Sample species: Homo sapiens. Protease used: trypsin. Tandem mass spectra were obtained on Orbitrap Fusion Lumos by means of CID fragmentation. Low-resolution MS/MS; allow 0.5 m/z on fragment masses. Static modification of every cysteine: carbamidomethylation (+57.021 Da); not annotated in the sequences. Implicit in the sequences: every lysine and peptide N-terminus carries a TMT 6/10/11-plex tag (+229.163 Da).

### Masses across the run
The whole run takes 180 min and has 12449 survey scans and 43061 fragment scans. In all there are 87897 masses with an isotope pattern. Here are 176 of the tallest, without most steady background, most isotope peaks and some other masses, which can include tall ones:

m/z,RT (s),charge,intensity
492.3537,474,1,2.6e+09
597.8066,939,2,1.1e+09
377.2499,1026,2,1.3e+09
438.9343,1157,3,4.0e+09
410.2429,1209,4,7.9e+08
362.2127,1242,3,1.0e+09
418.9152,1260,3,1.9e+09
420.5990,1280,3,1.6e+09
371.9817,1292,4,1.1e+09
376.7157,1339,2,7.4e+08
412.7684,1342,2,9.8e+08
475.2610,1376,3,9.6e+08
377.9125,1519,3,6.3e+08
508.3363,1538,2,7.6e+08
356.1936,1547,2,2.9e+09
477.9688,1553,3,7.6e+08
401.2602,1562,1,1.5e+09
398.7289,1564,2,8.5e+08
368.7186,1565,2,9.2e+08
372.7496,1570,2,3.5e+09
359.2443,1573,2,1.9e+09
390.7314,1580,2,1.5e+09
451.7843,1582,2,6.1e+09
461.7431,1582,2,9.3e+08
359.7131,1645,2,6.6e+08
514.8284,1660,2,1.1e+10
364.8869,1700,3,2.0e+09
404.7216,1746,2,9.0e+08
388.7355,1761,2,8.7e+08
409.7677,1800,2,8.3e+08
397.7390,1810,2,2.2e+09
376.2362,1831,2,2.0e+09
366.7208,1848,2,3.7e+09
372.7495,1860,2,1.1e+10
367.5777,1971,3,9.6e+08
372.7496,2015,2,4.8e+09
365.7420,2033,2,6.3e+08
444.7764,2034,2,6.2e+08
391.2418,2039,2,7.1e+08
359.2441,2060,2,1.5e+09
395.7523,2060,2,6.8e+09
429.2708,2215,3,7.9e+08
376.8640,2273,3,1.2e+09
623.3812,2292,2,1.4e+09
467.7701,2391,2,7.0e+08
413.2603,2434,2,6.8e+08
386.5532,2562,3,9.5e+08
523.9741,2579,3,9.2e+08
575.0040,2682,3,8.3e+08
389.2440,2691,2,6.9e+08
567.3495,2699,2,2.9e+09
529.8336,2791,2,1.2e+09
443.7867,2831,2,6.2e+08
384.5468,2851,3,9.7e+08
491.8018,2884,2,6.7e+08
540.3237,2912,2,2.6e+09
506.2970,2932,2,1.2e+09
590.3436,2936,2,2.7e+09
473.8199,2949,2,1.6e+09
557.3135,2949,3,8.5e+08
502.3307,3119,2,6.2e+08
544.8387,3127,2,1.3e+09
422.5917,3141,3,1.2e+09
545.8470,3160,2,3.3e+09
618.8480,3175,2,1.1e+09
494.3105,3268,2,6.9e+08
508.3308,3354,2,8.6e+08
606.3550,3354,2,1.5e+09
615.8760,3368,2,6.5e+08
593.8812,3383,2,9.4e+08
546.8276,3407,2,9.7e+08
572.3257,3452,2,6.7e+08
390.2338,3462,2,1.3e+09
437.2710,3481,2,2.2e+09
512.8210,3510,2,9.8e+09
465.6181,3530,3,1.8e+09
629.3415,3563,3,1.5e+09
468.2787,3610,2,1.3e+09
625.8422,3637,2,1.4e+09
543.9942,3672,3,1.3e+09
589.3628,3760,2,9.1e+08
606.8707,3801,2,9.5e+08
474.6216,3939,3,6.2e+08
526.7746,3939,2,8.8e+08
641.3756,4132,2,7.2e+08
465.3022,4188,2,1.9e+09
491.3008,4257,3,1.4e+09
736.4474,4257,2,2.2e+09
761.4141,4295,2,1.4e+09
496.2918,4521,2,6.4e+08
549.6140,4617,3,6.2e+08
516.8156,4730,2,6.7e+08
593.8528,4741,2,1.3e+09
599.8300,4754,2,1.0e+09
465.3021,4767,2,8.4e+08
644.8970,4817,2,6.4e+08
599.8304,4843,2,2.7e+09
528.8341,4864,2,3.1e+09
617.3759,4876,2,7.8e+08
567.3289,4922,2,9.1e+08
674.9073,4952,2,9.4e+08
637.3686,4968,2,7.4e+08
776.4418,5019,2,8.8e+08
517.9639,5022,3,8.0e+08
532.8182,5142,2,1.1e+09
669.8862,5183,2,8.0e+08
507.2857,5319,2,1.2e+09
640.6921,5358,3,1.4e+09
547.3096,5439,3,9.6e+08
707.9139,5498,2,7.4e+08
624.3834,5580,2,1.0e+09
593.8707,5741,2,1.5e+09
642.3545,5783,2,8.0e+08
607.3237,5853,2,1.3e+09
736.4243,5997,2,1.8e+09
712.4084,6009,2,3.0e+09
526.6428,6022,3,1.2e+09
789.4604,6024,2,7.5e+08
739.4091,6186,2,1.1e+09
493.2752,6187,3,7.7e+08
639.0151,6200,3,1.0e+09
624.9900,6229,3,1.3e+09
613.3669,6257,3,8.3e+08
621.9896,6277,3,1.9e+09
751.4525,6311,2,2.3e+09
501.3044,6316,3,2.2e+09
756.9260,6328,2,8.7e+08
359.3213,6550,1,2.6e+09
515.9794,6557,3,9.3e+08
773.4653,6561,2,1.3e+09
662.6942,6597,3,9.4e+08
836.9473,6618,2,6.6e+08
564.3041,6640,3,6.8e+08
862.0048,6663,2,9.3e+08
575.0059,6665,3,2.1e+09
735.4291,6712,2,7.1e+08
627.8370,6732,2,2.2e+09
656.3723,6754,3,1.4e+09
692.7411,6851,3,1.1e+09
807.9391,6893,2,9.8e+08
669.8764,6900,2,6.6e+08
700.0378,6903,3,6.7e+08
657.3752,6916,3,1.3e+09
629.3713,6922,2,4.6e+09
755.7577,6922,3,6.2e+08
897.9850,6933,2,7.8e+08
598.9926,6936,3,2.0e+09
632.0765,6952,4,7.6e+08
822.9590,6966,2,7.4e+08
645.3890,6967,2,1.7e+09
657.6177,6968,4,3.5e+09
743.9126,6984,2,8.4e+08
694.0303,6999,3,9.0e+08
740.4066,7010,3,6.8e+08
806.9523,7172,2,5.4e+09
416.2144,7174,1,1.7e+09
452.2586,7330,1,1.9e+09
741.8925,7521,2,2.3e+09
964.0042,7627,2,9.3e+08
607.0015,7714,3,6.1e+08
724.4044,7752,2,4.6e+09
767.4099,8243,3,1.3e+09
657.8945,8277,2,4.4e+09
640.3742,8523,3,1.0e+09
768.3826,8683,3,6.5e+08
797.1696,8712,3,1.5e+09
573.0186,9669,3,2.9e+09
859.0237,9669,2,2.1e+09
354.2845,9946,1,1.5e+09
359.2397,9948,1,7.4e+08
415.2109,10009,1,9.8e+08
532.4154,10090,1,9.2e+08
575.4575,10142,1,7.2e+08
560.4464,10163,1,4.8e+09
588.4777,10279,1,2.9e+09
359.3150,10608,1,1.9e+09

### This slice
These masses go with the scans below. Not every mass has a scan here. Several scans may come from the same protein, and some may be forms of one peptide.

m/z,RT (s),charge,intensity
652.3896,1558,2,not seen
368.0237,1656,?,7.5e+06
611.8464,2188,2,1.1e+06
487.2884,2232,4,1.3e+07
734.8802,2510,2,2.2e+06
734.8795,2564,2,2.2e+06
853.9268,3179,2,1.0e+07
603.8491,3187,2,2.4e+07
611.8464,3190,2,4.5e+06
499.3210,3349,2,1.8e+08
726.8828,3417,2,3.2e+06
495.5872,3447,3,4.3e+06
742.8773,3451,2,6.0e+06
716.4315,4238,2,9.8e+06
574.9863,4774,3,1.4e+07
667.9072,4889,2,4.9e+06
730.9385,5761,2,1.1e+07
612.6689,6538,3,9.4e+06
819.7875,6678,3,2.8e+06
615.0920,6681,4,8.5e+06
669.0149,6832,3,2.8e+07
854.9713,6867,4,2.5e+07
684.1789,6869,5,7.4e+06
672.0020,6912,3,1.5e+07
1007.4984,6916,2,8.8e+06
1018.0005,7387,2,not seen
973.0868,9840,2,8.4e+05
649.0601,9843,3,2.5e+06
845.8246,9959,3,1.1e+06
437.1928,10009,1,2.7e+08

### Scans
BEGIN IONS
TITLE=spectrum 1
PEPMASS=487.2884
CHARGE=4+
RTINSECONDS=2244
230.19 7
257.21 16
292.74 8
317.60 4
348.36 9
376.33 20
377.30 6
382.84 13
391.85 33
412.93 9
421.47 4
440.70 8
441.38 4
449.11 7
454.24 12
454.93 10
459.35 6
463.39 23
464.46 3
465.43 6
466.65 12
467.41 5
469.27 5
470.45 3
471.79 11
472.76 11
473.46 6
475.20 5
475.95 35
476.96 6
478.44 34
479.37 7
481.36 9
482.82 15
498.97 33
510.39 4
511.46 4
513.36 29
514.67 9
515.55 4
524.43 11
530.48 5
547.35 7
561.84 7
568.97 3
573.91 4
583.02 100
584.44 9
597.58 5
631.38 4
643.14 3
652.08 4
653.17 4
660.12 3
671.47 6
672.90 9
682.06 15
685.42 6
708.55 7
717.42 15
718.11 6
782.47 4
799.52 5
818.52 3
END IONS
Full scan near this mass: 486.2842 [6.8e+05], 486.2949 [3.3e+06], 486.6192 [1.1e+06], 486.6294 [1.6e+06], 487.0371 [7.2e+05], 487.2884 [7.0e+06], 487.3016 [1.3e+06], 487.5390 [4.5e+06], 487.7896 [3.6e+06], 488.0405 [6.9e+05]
Annotation: 376.33 is y1, 513.36 is y2, 257.21 is y2++, 584.44 is y3, 685.42 is y4, 782.47 is y5, 391.85 is y5++, 475.95 is y7++, 511.46 is y8++, 561.84 is y9++, 597.58 is y10++, 478.44 is y13+++, 412.93 is b7++, 463.39 is b8++, 498.97 is b9++, 547.35 is b10++, 583.02 is b11++, 631.38 is b12++, 682.06 is b13++, 524.43 is b15+++, 672.90 is b13-H2O++, 482.82 is precursor-H2O++++
Peptide candidates:
1. RGAPAAATAPAPTAHK | 99%

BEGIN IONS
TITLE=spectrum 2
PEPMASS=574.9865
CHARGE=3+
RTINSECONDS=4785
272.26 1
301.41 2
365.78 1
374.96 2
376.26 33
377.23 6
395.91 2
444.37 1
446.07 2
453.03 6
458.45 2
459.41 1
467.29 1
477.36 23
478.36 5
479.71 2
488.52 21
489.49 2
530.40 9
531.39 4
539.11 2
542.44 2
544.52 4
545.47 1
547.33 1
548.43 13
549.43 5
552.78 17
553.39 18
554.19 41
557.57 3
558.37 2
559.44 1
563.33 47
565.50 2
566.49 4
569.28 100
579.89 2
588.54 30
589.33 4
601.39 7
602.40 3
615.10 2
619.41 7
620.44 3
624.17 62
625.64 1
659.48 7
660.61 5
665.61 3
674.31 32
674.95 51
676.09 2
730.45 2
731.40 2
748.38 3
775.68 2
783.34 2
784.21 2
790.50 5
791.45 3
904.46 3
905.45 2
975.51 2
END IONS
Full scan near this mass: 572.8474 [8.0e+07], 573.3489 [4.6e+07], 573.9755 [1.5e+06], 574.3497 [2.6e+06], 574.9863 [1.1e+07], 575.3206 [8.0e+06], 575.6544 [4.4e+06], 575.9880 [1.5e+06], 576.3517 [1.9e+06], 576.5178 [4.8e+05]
Annotation: 376.26 is y1, 477.36 is y2, 548.43 is y3, 619.41 is y4, 748.38 is y5, 659.48 is b5, 790.50 is b6, 904.46 is b7, 453.03 is b7++, 488.52 is b8++, 552.78 is b9++, 588.54 is b10++, 624.17 is b11++, 674.31 is b12++, 530.40 is y3-H2O, 601.39 is y4-H2O, 730.45 is y5-H2O, 569.28 is precursor-H2O+++, 377.23 is y1 13C, 478.36 is y2 13C, 549.43 is y3 13C, 620.44 is y4 13C, 791.45 is b6 13C, 905.45 is b7 13C
Peptide candidates:
1. STAGIMNAEAATK | 99%

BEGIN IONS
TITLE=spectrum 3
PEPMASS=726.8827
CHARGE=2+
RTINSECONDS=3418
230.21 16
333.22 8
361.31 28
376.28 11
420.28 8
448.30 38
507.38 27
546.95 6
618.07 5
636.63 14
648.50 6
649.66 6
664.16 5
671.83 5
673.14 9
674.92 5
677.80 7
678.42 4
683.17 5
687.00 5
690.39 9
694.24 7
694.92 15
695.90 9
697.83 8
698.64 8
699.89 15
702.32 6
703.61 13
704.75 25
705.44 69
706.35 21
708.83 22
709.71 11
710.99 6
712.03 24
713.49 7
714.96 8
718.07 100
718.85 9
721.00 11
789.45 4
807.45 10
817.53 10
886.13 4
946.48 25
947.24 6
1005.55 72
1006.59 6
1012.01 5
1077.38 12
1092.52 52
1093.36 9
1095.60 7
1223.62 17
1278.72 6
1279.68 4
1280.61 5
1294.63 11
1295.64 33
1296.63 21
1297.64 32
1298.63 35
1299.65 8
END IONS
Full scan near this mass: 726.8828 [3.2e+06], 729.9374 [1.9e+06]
Annotation: 376.28 is y1, 507.38 is y2, 807.45 is y5, 1005.55 is y7, 1092.52 is y8, 546.95 is y8++, 361.31 is b1, 448.30 is b2, 817.53 is b6, 946.48 is b7, 333.22 is a1, 420.28 is a2, 718.07 is precursor-H2O++, 1006.59 is y7 13C, 1093.36 is y8 13C
Peptide candidates:
1. MSPTGNEMK | 99%

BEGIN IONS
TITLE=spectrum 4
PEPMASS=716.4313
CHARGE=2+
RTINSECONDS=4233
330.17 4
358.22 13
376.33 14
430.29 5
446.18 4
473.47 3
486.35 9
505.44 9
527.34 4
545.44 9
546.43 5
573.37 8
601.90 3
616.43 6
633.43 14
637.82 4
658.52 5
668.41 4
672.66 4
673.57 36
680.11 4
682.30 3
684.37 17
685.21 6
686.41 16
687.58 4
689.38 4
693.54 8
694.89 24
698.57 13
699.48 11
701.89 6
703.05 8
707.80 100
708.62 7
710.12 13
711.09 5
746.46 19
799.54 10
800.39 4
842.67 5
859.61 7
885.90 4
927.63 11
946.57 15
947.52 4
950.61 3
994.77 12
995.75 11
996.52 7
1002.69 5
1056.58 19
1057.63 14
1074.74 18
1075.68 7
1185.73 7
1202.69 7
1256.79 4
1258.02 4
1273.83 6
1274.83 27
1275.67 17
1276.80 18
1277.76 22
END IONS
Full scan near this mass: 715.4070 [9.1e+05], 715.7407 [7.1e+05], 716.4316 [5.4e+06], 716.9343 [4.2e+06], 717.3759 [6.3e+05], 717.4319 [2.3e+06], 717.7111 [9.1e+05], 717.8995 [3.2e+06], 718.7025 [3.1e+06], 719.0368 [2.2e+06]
Annotation: 376.33 is y1, 505.44 is y2, 633.43 is y3, 746.46 is y4, 859.61 is y5, 430.29 is y5++, 946.57 is y6, 1074.74 is y7, 358.22 is b1, 486.35 is b2, 573.37 is b3, 686.41 is b4, 799.54 is b5, 927.63 is b6, 1056.58 is b7, 616.43 is y3-NH3, 668.41 is b4-H2O, 545.44 is a3, 658.52 is a4, 707.80 is precursor-H2O++, 687.58 is b4 13C, 800.39 is b5 13C, 947.52 is y6 13C, 1075.68 is y7 13C
Peptide candidates:
1. QQSLLQEK | 99%

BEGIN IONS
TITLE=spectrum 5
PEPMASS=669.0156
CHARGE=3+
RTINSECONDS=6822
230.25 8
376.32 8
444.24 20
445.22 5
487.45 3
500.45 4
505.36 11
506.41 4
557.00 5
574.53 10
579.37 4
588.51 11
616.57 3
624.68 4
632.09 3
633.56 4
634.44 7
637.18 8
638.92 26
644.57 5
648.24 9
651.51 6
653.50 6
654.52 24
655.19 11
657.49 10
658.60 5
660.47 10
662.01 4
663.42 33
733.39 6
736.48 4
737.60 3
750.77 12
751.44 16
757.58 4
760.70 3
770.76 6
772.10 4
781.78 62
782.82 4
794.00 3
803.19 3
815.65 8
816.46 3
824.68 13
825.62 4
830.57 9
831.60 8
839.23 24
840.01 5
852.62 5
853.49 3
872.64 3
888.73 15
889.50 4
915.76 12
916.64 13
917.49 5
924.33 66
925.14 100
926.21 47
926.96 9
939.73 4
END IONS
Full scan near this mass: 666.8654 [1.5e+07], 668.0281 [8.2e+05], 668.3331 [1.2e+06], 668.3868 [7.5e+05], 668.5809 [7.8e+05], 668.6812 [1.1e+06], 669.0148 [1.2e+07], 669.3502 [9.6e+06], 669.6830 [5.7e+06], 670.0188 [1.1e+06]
Annotation: no assignments
Peptide candidates: not identified

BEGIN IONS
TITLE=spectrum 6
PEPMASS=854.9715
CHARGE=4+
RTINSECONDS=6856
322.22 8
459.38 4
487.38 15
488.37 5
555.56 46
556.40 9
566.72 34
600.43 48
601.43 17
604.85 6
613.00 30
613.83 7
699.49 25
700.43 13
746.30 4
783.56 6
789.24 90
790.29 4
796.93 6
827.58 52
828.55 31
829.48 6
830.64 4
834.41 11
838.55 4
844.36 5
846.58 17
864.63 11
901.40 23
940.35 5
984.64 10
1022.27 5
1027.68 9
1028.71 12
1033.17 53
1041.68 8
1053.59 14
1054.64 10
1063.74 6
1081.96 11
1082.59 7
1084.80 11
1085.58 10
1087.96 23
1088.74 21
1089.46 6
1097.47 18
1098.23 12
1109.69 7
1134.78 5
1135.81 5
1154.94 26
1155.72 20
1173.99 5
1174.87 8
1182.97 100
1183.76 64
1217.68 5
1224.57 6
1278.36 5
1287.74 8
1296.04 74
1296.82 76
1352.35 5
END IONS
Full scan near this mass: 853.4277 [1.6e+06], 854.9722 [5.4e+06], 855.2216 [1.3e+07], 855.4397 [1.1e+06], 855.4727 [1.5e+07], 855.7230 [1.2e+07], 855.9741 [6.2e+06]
Annotation: 322.22 is y2, 1109.69 is y7, 555.56 is y7++, 1224.57 is y8, 613.00 is y8++, 1084.80 is y14++, 1182.97 is y16++, 789.24 is y16+++, 1296.04 is y18++, 487.38 is b3, 600.43 is b4, 699.49 is b5, 827.58 is b6, 1053.59 is b8, 1097.47 is b16++, 1154.94 is b17++, 1081.96 is b23+++, 459.38 is a3, 488.37 is b3 13C, 601.43 is b4 13C, 700.43 is b5 13C, 828.55 is b6 13C, 1054.64 is b8 13C
Peptide candidates:
1. GTVIVQPEPVLNEDKDDFKGPEFR | 99%

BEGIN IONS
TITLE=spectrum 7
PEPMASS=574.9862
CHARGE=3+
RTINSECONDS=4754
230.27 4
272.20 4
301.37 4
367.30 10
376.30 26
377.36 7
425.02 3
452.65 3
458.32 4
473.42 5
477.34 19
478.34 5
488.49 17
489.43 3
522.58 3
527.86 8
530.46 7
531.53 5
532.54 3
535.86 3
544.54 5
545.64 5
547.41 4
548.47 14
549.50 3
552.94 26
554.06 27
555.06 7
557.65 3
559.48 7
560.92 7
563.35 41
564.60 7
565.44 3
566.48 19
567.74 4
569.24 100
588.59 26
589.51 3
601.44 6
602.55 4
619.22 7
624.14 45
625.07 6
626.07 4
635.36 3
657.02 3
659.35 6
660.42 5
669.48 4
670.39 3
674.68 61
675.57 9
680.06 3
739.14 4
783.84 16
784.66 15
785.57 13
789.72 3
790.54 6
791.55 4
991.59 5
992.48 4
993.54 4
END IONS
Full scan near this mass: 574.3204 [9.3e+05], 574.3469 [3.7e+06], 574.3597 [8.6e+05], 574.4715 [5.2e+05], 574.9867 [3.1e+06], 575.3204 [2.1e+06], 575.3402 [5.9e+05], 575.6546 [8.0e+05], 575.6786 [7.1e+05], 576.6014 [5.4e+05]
Same precursor as scan 2. The peaks in common include scan 2's b8++, b9++, b10++, b11++, b12++, y1, y2 and y3.
Annotation: 376.30 is y1, 477.34 is y2, 548.47 is y3, 659.35 is b5, 790.54 is b6, 488.49 is b8++, 552.94 is b9++, 588.59 is b10++, 624.14 is b11++, 674.68 is b12++, 601.44 is y4-H2O, 569.24 is precursor-H2O+++, 377.36 is y1 13C, 478.34 is y2 13C, 549.50 is y3 13C
Peptide candidates:
1. STAGIMNAEAATK | 99%

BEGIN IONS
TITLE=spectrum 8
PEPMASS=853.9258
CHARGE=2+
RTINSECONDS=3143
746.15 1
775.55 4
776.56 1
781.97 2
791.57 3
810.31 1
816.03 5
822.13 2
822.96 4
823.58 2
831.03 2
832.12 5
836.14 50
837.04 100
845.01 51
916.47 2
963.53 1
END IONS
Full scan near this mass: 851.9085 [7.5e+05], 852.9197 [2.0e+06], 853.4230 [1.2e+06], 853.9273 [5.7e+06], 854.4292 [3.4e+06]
Annotation: no assignments
Peptide candidates: no reliable match

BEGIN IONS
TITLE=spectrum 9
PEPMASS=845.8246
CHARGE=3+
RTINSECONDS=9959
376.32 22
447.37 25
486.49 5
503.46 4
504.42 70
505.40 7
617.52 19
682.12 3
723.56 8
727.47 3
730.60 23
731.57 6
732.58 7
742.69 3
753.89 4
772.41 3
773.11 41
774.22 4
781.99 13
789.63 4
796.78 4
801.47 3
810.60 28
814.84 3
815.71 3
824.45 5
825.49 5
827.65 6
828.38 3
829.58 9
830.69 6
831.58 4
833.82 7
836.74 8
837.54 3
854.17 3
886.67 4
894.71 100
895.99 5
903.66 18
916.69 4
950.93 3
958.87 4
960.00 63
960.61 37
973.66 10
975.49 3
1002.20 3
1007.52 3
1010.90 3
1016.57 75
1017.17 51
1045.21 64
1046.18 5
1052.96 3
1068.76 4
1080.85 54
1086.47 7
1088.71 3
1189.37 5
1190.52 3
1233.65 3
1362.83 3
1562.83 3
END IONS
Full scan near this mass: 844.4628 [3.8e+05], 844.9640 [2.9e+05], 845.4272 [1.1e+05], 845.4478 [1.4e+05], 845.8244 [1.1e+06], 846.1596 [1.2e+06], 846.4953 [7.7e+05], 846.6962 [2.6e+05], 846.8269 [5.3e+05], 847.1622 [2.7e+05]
Annotation: 376.32 is y1, 447.37 is y2, 504.42 is y3, 617.52 is y4, 730.60 is y5, 829.58 is y6, 916.69 is y7, 973.66 is y8, 886.67 is b6, 1233.65 is b9, 1362.83 is b10, 682.12 is b10++, 732.58 is b11++, 1562.83 is b12, 810.60 is b13++, 854.17 is b14++, 903.66 is b15++, 960.00 is b16++, 1016.57 is b17++, 1045.21 is b18++, 1080.85 is b19++, 723.56 is b11-H2O++, 801.47 is b13-H2O++, 894.71 is b15-H2O++, 773.11 is b12-H2O++ or y13-H2O++, 781.99 is y13++ or b12++, 505.40 is y3 13C, 731.57 is y5 13C, 830.69 is y6 13C
Peptide candidates:
1. QACILASIFETVGSVLLGAK | 99%

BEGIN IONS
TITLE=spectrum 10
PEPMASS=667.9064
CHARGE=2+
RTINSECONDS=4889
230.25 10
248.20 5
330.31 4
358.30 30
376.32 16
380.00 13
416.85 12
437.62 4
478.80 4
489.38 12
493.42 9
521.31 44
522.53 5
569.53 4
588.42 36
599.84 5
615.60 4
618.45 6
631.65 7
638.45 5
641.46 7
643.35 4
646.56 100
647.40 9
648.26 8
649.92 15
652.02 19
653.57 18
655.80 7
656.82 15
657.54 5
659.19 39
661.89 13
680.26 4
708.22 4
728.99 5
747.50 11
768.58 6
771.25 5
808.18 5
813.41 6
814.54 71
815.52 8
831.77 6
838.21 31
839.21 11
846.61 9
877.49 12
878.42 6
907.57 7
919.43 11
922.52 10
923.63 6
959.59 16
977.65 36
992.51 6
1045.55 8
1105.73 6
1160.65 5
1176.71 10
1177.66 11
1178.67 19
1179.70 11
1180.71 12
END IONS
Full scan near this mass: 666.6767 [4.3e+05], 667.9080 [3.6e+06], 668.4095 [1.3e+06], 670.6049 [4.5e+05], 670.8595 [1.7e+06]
Annotation: 376.32 is y1, 489.38 is y2, 588.42 is y3, 814.54 is y5, 977.65 is y6, 358.30 is b1, 521.31 is b2, 618.45 is b3, 747.50 is b4, 846.61 is b5, 959.59 is b6, 330.31 is a1, 493.42 is a2, 659.19 is precursor-H2O++, 815.52 is y5 13C
Peptide candidates:
1. QYPEVIK | 98%

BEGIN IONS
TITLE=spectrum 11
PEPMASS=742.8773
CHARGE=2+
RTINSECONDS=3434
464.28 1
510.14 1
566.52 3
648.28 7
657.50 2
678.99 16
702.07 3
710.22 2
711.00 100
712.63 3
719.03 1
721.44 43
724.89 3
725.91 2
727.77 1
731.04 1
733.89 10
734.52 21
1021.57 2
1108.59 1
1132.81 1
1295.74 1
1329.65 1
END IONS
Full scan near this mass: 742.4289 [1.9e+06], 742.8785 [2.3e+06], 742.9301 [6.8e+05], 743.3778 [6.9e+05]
Annotation: 1021.57 is y7, 464.28 is b2, 733.89 is precursor-H2O++
Peptide candidates:
1. M[Oxidation]SPTGNEM[Oxidation]K | 90%

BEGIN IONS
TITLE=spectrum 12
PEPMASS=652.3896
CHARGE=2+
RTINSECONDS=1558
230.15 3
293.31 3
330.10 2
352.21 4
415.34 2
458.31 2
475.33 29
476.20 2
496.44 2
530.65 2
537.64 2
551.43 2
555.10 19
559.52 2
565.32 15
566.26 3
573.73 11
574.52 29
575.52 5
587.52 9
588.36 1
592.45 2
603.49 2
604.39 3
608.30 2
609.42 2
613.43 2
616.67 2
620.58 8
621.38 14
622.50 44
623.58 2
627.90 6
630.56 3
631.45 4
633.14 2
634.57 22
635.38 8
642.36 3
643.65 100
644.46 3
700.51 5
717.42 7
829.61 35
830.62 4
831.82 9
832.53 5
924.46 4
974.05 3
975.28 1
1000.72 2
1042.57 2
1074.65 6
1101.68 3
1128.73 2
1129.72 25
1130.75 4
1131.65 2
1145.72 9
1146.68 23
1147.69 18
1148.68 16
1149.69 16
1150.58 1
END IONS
Annotation: 475.33 is y5, 604.39 is y6, 717.42 is y7, 587.52 is b1, 700.51 is b2, 829.61 is b3, 1000.72 is b6, 1129.72 is b7, 565.32 is b7++, 559.52 is a1, 1101.68 is a7, 643.65 is precursor-H2O++, 476.20 is y5 13C, 588.36 is b1 13C, 830.62 is b3 13C, 1130.75 is b7 13C
Peptide candidates:
1. KLEGGGER | 95%

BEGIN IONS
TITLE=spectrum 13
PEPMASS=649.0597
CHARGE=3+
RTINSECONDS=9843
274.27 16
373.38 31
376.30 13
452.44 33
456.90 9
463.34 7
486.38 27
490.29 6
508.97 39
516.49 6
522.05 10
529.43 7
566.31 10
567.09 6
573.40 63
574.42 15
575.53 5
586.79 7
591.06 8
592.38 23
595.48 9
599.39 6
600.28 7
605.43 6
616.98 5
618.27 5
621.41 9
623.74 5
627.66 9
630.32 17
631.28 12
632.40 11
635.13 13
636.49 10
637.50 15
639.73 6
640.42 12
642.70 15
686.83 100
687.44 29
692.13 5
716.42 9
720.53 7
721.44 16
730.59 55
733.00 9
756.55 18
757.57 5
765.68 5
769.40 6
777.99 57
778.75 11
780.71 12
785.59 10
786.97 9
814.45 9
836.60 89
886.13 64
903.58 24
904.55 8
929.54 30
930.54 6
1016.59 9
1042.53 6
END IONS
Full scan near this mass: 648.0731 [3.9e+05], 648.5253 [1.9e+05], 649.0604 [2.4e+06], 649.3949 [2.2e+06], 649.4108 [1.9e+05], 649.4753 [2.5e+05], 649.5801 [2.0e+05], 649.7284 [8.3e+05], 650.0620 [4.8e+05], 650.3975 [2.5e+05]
Annotation: 274.27 is y2, 373.38 is y3, 486.38 is y4, 573.40 is y5, 814.45 is y7, 929.54 is y8, 522.05 is y9++, 595.48 is y10++, 529.43 is b3, 756.55 is b5, 903.58 is b6, 452.44 is b6++, 1016.59 is b7, 508.97 is b7++, 566.31 is b8++, 630.32 is b9++, 686.83 is b10++, 730.59 is b11++, 786.97 is b12++, 836.60 is b13++, 886.13 is b14++, 621.41 is b9-H2O++, 721.44 is b11-H2O++, 777.99 is b12-H2O++, 574.42 is y5 13C, 757.57 is b5 13C, 904.55 is b6 13C, 930.54 is y8 13C
Peptide candidates:
1. ISVINFLDQLSLVVR | 99%

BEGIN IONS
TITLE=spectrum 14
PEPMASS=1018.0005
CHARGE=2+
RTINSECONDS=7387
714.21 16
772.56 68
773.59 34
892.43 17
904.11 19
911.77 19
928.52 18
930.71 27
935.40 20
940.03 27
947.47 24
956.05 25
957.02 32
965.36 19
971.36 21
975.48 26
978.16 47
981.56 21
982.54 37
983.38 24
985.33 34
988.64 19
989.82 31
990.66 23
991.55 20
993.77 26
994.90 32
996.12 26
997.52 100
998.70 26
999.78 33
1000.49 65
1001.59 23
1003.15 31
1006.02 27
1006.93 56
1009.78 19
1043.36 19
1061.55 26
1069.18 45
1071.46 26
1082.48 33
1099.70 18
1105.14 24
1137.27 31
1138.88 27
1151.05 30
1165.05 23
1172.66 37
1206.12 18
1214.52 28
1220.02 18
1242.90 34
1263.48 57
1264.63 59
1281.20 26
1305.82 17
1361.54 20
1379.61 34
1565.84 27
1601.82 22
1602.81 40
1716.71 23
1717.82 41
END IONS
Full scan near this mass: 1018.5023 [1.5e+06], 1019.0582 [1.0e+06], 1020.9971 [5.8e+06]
Annotation: 1263.48 is y10, 772.56 is b6, 935.40 is b7, 1601.82 is b12, 1716.71 is b13, 1361.54 is y11-NH3, 773.59 is b6 13C
Peptide candidates:
1. LGSAVDYYFIQDDGSR | 90%

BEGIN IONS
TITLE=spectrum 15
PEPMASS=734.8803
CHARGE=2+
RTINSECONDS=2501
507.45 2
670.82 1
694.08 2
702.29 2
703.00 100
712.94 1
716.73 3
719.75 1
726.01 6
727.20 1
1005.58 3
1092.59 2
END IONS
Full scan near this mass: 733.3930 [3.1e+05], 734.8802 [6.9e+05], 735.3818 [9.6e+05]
Annotation: 507.45 is y2, 1005.58 is y7, 726.01 is precursor-H2O++
Peptide candidates:
1. M[Oxidation]SPTGNEMK | 90%

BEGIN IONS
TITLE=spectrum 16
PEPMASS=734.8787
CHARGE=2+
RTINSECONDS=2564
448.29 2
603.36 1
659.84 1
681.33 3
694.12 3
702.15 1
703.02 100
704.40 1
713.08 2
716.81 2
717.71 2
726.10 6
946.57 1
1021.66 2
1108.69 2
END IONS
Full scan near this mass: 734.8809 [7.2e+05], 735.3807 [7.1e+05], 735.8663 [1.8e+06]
Relative to scan 3, this peptide measures about 15.99 Da heavier. Shared peaks include that scan's b2 and b7. Shifted by that mass: scan 3's y7 to 1021.66, y8 to 1108.69.
Annotation: 1021.66 is y7, 1108.69 is y8, 448.29 is b2, 946.57 is b7, 726.10 is precursor-H2O++
Peptide candidates:
1. MSPTGNEM[Oxidation]K | 95%

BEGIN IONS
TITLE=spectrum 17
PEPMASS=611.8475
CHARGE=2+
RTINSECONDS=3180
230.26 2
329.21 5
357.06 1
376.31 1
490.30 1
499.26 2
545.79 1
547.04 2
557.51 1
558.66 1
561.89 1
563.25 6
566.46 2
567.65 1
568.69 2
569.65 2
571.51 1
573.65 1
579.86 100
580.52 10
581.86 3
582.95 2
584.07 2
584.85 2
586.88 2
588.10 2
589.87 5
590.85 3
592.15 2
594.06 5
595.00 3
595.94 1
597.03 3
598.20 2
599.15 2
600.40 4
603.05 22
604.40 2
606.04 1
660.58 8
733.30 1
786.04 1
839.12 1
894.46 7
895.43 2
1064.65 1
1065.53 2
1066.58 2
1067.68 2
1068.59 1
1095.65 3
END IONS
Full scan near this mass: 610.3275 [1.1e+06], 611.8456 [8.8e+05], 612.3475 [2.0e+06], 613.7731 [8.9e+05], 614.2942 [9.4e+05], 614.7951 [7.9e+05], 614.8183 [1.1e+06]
Annotation: 660.58 is y4, 563.25 is b3, 603.05 is precursor-H2O++
Peptide candidates:
1. AM[Oxidation]DAVNK | 90%

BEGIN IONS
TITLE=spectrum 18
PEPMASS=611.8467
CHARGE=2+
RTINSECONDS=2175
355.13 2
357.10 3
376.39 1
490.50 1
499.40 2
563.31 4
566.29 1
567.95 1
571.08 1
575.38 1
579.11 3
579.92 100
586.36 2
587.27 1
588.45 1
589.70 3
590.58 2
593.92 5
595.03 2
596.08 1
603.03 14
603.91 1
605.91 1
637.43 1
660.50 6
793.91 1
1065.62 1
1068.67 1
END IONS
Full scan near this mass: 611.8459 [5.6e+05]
Annotation: 589.70 is y3, 660.50 is y4, 563.31 is b3, 603.03 is precursor-H2O++
Peptide candidates:
1. AM[Oxidation]DAVNK | 90%

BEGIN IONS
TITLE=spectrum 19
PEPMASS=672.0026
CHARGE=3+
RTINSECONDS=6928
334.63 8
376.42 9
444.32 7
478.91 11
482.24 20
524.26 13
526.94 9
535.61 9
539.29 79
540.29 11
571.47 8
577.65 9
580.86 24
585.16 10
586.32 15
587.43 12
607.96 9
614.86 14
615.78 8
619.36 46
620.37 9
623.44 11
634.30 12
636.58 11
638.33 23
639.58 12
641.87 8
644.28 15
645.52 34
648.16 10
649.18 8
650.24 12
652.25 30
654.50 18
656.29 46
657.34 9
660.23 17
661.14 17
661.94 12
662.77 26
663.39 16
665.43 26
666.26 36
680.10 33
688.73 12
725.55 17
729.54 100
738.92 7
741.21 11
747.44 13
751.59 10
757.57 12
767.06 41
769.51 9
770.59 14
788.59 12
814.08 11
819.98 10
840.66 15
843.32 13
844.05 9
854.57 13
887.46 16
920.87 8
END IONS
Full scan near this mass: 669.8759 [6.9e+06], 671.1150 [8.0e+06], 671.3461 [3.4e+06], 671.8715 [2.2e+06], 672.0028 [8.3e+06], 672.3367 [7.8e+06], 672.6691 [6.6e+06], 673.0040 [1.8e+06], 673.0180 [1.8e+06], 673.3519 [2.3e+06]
Annotation: 482.24 is y3, 539.29 is y4, 638.33 is y5, 814.08 is y14++, 586.32 is b4, 887.46 is b7, 444.32 is b7++, 524.26 is b8++, 580.86 is b9++, 645.52 is b10++, 767.06 is b13++, 680.10 is b11-H2O++, 729.54 is b12-H2O++, 840.66 is b14++ or y15-H2O++, 666.26 is precursor-H2O+++, 540.29 is y4 13C
Peptide candidates:
1. SAVVDSVCLESVGFCR | 99%

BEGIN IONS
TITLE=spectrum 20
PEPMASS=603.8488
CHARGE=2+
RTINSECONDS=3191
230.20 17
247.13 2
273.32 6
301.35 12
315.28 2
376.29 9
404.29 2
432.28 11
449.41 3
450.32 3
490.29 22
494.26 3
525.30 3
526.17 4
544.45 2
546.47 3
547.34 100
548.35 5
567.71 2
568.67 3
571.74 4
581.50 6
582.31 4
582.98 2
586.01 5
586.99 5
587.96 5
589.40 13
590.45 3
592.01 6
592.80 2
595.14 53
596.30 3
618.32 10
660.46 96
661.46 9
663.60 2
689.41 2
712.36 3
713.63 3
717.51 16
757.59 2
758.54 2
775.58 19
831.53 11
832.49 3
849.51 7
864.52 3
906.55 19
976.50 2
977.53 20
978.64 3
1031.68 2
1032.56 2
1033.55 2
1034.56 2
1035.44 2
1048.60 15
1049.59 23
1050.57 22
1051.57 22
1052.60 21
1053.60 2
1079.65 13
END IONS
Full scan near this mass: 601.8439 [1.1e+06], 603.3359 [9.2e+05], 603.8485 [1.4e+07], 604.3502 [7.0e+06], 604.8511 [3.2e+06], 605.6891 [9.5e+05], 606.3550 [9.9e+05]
Compared with scan 18, the neutral mass is about 16.00 Da lighter. Shared peaks include scan 18's y3 and y4. Shifted by that mass: scan 18's b3 to 547.34.
Annotation: 376.29 is y1, 490.29 is y2, 589.40 is y3, 660.46 is y4, 775.58 is y5, 906.55 is y6, 301.35 is b1, 432.28 is b2, 547.34 is b3, 618.32 is b4, 717.51 is b5, 831.53 is b6, 273.32 is a1, 404.29 is a2, 689.41 is a5, 595.14 is precursor-H2O++, 548.35 is b3 13C, 661.46 is y4 13C, 832.49 is b6 13C
Peptide candidates:
1. AMDAVNK | 99%

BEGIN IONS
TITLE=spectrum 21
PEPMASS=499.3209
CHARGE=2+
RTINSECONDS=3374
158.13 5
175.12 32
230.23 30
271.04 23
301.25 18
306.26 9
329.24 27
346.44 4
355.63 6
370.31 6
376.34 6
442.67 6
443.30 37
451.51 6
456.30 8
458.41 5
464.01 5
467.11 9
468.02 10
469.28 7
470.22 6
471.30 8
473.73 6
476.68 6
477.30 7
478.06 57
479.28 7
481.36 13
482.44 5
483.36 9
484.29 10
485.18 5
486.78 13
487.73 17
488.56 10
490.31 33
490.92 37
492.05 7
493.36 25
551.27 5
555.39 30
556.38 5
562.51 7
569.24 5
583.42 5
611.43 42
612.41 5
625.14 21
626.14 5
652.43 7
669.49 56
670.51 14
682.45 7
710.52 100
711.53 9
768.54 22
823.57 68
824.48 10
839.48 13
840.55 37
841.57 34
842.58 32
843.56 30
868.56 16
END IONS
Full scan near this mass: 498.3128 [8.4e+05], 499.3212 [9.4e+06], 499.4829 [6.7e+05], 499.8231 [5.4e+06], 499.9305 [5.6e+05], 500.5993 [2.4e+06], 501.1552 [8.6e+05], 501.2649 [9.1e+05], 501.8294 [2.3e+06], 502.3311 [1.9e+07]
Annotation: 175.12 is y1, 458.41 is y4, 555.39 is y5, 669.49 is y6, 329.24 is b1, 443.30 is b2, 611.43 is b4, 710.52 is b5, 823.57 is b6, 158.13 is y1-NH3, 370.31 is y3-NH3, 652.43 is y6-NH3, 301.25 is a1, 583.42 is a4, 682.45 is a5, 490.31 is precursor-H2O++, 556.38 is y5 13C, 612.41 is b4 13C, 670.51 is y6 13C, 711.53 is b5 13C, 824.48 is b6 13C
Peptide candidates:
1. VNPAVIR | 99%

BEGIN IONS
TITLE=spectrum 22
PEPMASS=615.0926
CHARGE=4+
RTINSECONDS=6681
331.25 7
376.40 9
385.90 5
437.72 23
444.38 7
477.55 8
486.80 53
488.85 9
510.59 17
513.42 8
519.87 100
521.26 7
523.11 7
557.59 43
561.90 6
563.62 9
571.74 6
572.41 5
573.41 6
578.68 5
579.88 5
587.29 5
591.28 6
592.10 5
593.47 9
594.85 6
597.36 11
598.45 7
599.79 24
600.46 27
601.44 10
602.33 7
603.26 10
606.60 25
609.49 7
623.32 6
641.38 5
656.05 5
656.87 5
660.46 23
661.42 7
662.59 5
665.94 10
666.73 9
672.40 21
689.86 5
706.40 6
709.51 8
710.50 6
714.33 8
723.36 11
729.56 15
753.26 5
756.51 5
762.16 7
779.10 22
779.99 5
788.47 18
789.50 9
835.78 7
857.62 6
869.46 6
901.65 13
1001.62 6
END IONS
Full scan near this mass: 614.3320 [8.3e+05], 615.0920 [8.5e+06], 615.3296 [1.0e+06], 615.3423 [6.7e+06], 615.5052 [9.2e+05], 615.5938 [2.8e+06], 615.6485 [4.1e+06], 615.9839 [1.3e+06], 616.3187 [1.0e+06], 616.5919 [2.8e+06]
Annotation: 331.25 is y3, 444.38 is y4, 573.41 is y5, 660.46 is y6, 788.47 is y7, 901.65 is y8, 729.56 is b8++, 486.80 is b8+++, 779.10 is b9++, 519.87 is b9+++, 557.59 is b10+++, 600.46 is b11+++, 672.40 is b13+++, 661.42 is y6 13C, 789.50 is y7 13C
Peptide candidates:
1. DQDKVHEFVLQSELGVR | 99%

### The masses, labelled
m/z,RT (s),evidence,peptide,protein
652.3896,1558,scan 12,KLEGGGER,H1-10
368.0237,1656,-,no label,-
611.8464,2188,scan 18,AM[Oxidation]DAVNK,ATRX
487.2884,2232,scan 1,RGAPAAATAPAPTAHK,H1-10
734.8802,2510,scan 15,M[Oxidation]SPTGNEMK,SCEL (or a close relative)
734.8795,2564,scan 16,MSPTGNEM[Oxidation]K,SCEL (or a close relative)
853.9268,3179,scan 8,no label,-
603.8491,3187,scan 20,AMDAVNK,ATRX
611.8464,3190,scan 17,AM[Oxidation]DAVNK,ATRX
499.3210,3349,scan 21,VNPAVIR,SCEL (or a close relative)
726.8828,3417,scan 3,MSPTGNEMK,SCEL (or a close relative)
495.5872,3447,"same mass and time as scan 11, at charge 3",M[Oxidation]SPTGNEM[Oxidation]K,SCEL (or a close relative)
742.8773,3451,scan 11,M[Oxidation]SPTGNEM[Oxidation]K,SCEL (or a close relative)
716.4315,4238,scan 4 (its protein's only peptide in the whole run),QQSLLQEK,ERICH1 (rests on one peptide)
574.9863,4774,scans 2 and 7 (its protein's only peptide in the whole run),STAGIMNAEAATK,MAP7D3 (rests on one peptide)
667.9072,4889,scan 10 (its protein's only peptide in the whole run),QYPEVIK,BAZ2B (rests on one peptide)
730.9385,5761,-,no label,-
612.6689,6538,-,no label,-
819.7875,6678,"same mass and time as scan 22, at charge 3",DQDKVHEFVLQSELGVR,LARS2
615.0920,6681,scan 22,DQDKVHEFVLQSELGVR,LARS2
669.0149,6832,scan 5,no label,-
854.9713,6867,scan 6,GTVIVQPEPVLNEDKDDFKGPEFR,ATRX
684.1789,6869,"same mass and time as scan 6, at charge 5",GTVIVQPEPVLNEDKDDFKGPEFR,ATRX
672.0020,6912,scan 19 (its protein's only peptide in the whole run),SAVVDSVCLESVGFCR,GNB1L (rests on one peptide)
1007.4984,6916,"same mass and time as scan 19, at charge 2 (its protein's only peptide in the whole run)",SAVVDSVCLESVGFCR,GNB1L (rests on one peptide)
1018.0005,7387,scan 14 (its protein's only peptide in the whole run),LGSAVDYYFIQDDGSR,POLE (rests on one peptide)
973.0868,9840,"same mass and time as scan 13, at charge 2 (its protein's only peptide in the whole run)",ISVINFLDQLSLVVR,LAGE3 (rests on one peptide)
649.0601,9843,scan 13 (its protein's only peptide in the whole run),ISVINFLDQLSLVVR,LAGE3 (rests on one peptide)
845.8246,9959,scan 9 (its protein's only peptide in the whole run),QACILASIFETVGSVLLGAK,SLC20A1 (rests on one peptide)
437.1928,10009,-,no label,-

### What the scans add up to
- Scans 1 and 12: 2 peptides of Histone H1.10 (H1-10, Q92522). These scans cover residues 120-143 of its 213 residues.
- Scans 3, 11, 15, 16 and 21: 2 peptides of Isoform 2 of Sciellin (SCEL, O95171-2). These scans cover residues 9-17 and 494-500 of its 668 residues. Each could also come from a close relative.
- Scans 6, 17, 18 and 20: 2 peptides of Transcriptional regulator ATRX (ATRX, P46100). These scans cover residues 124-147 and 419-425 of its 2492 residues.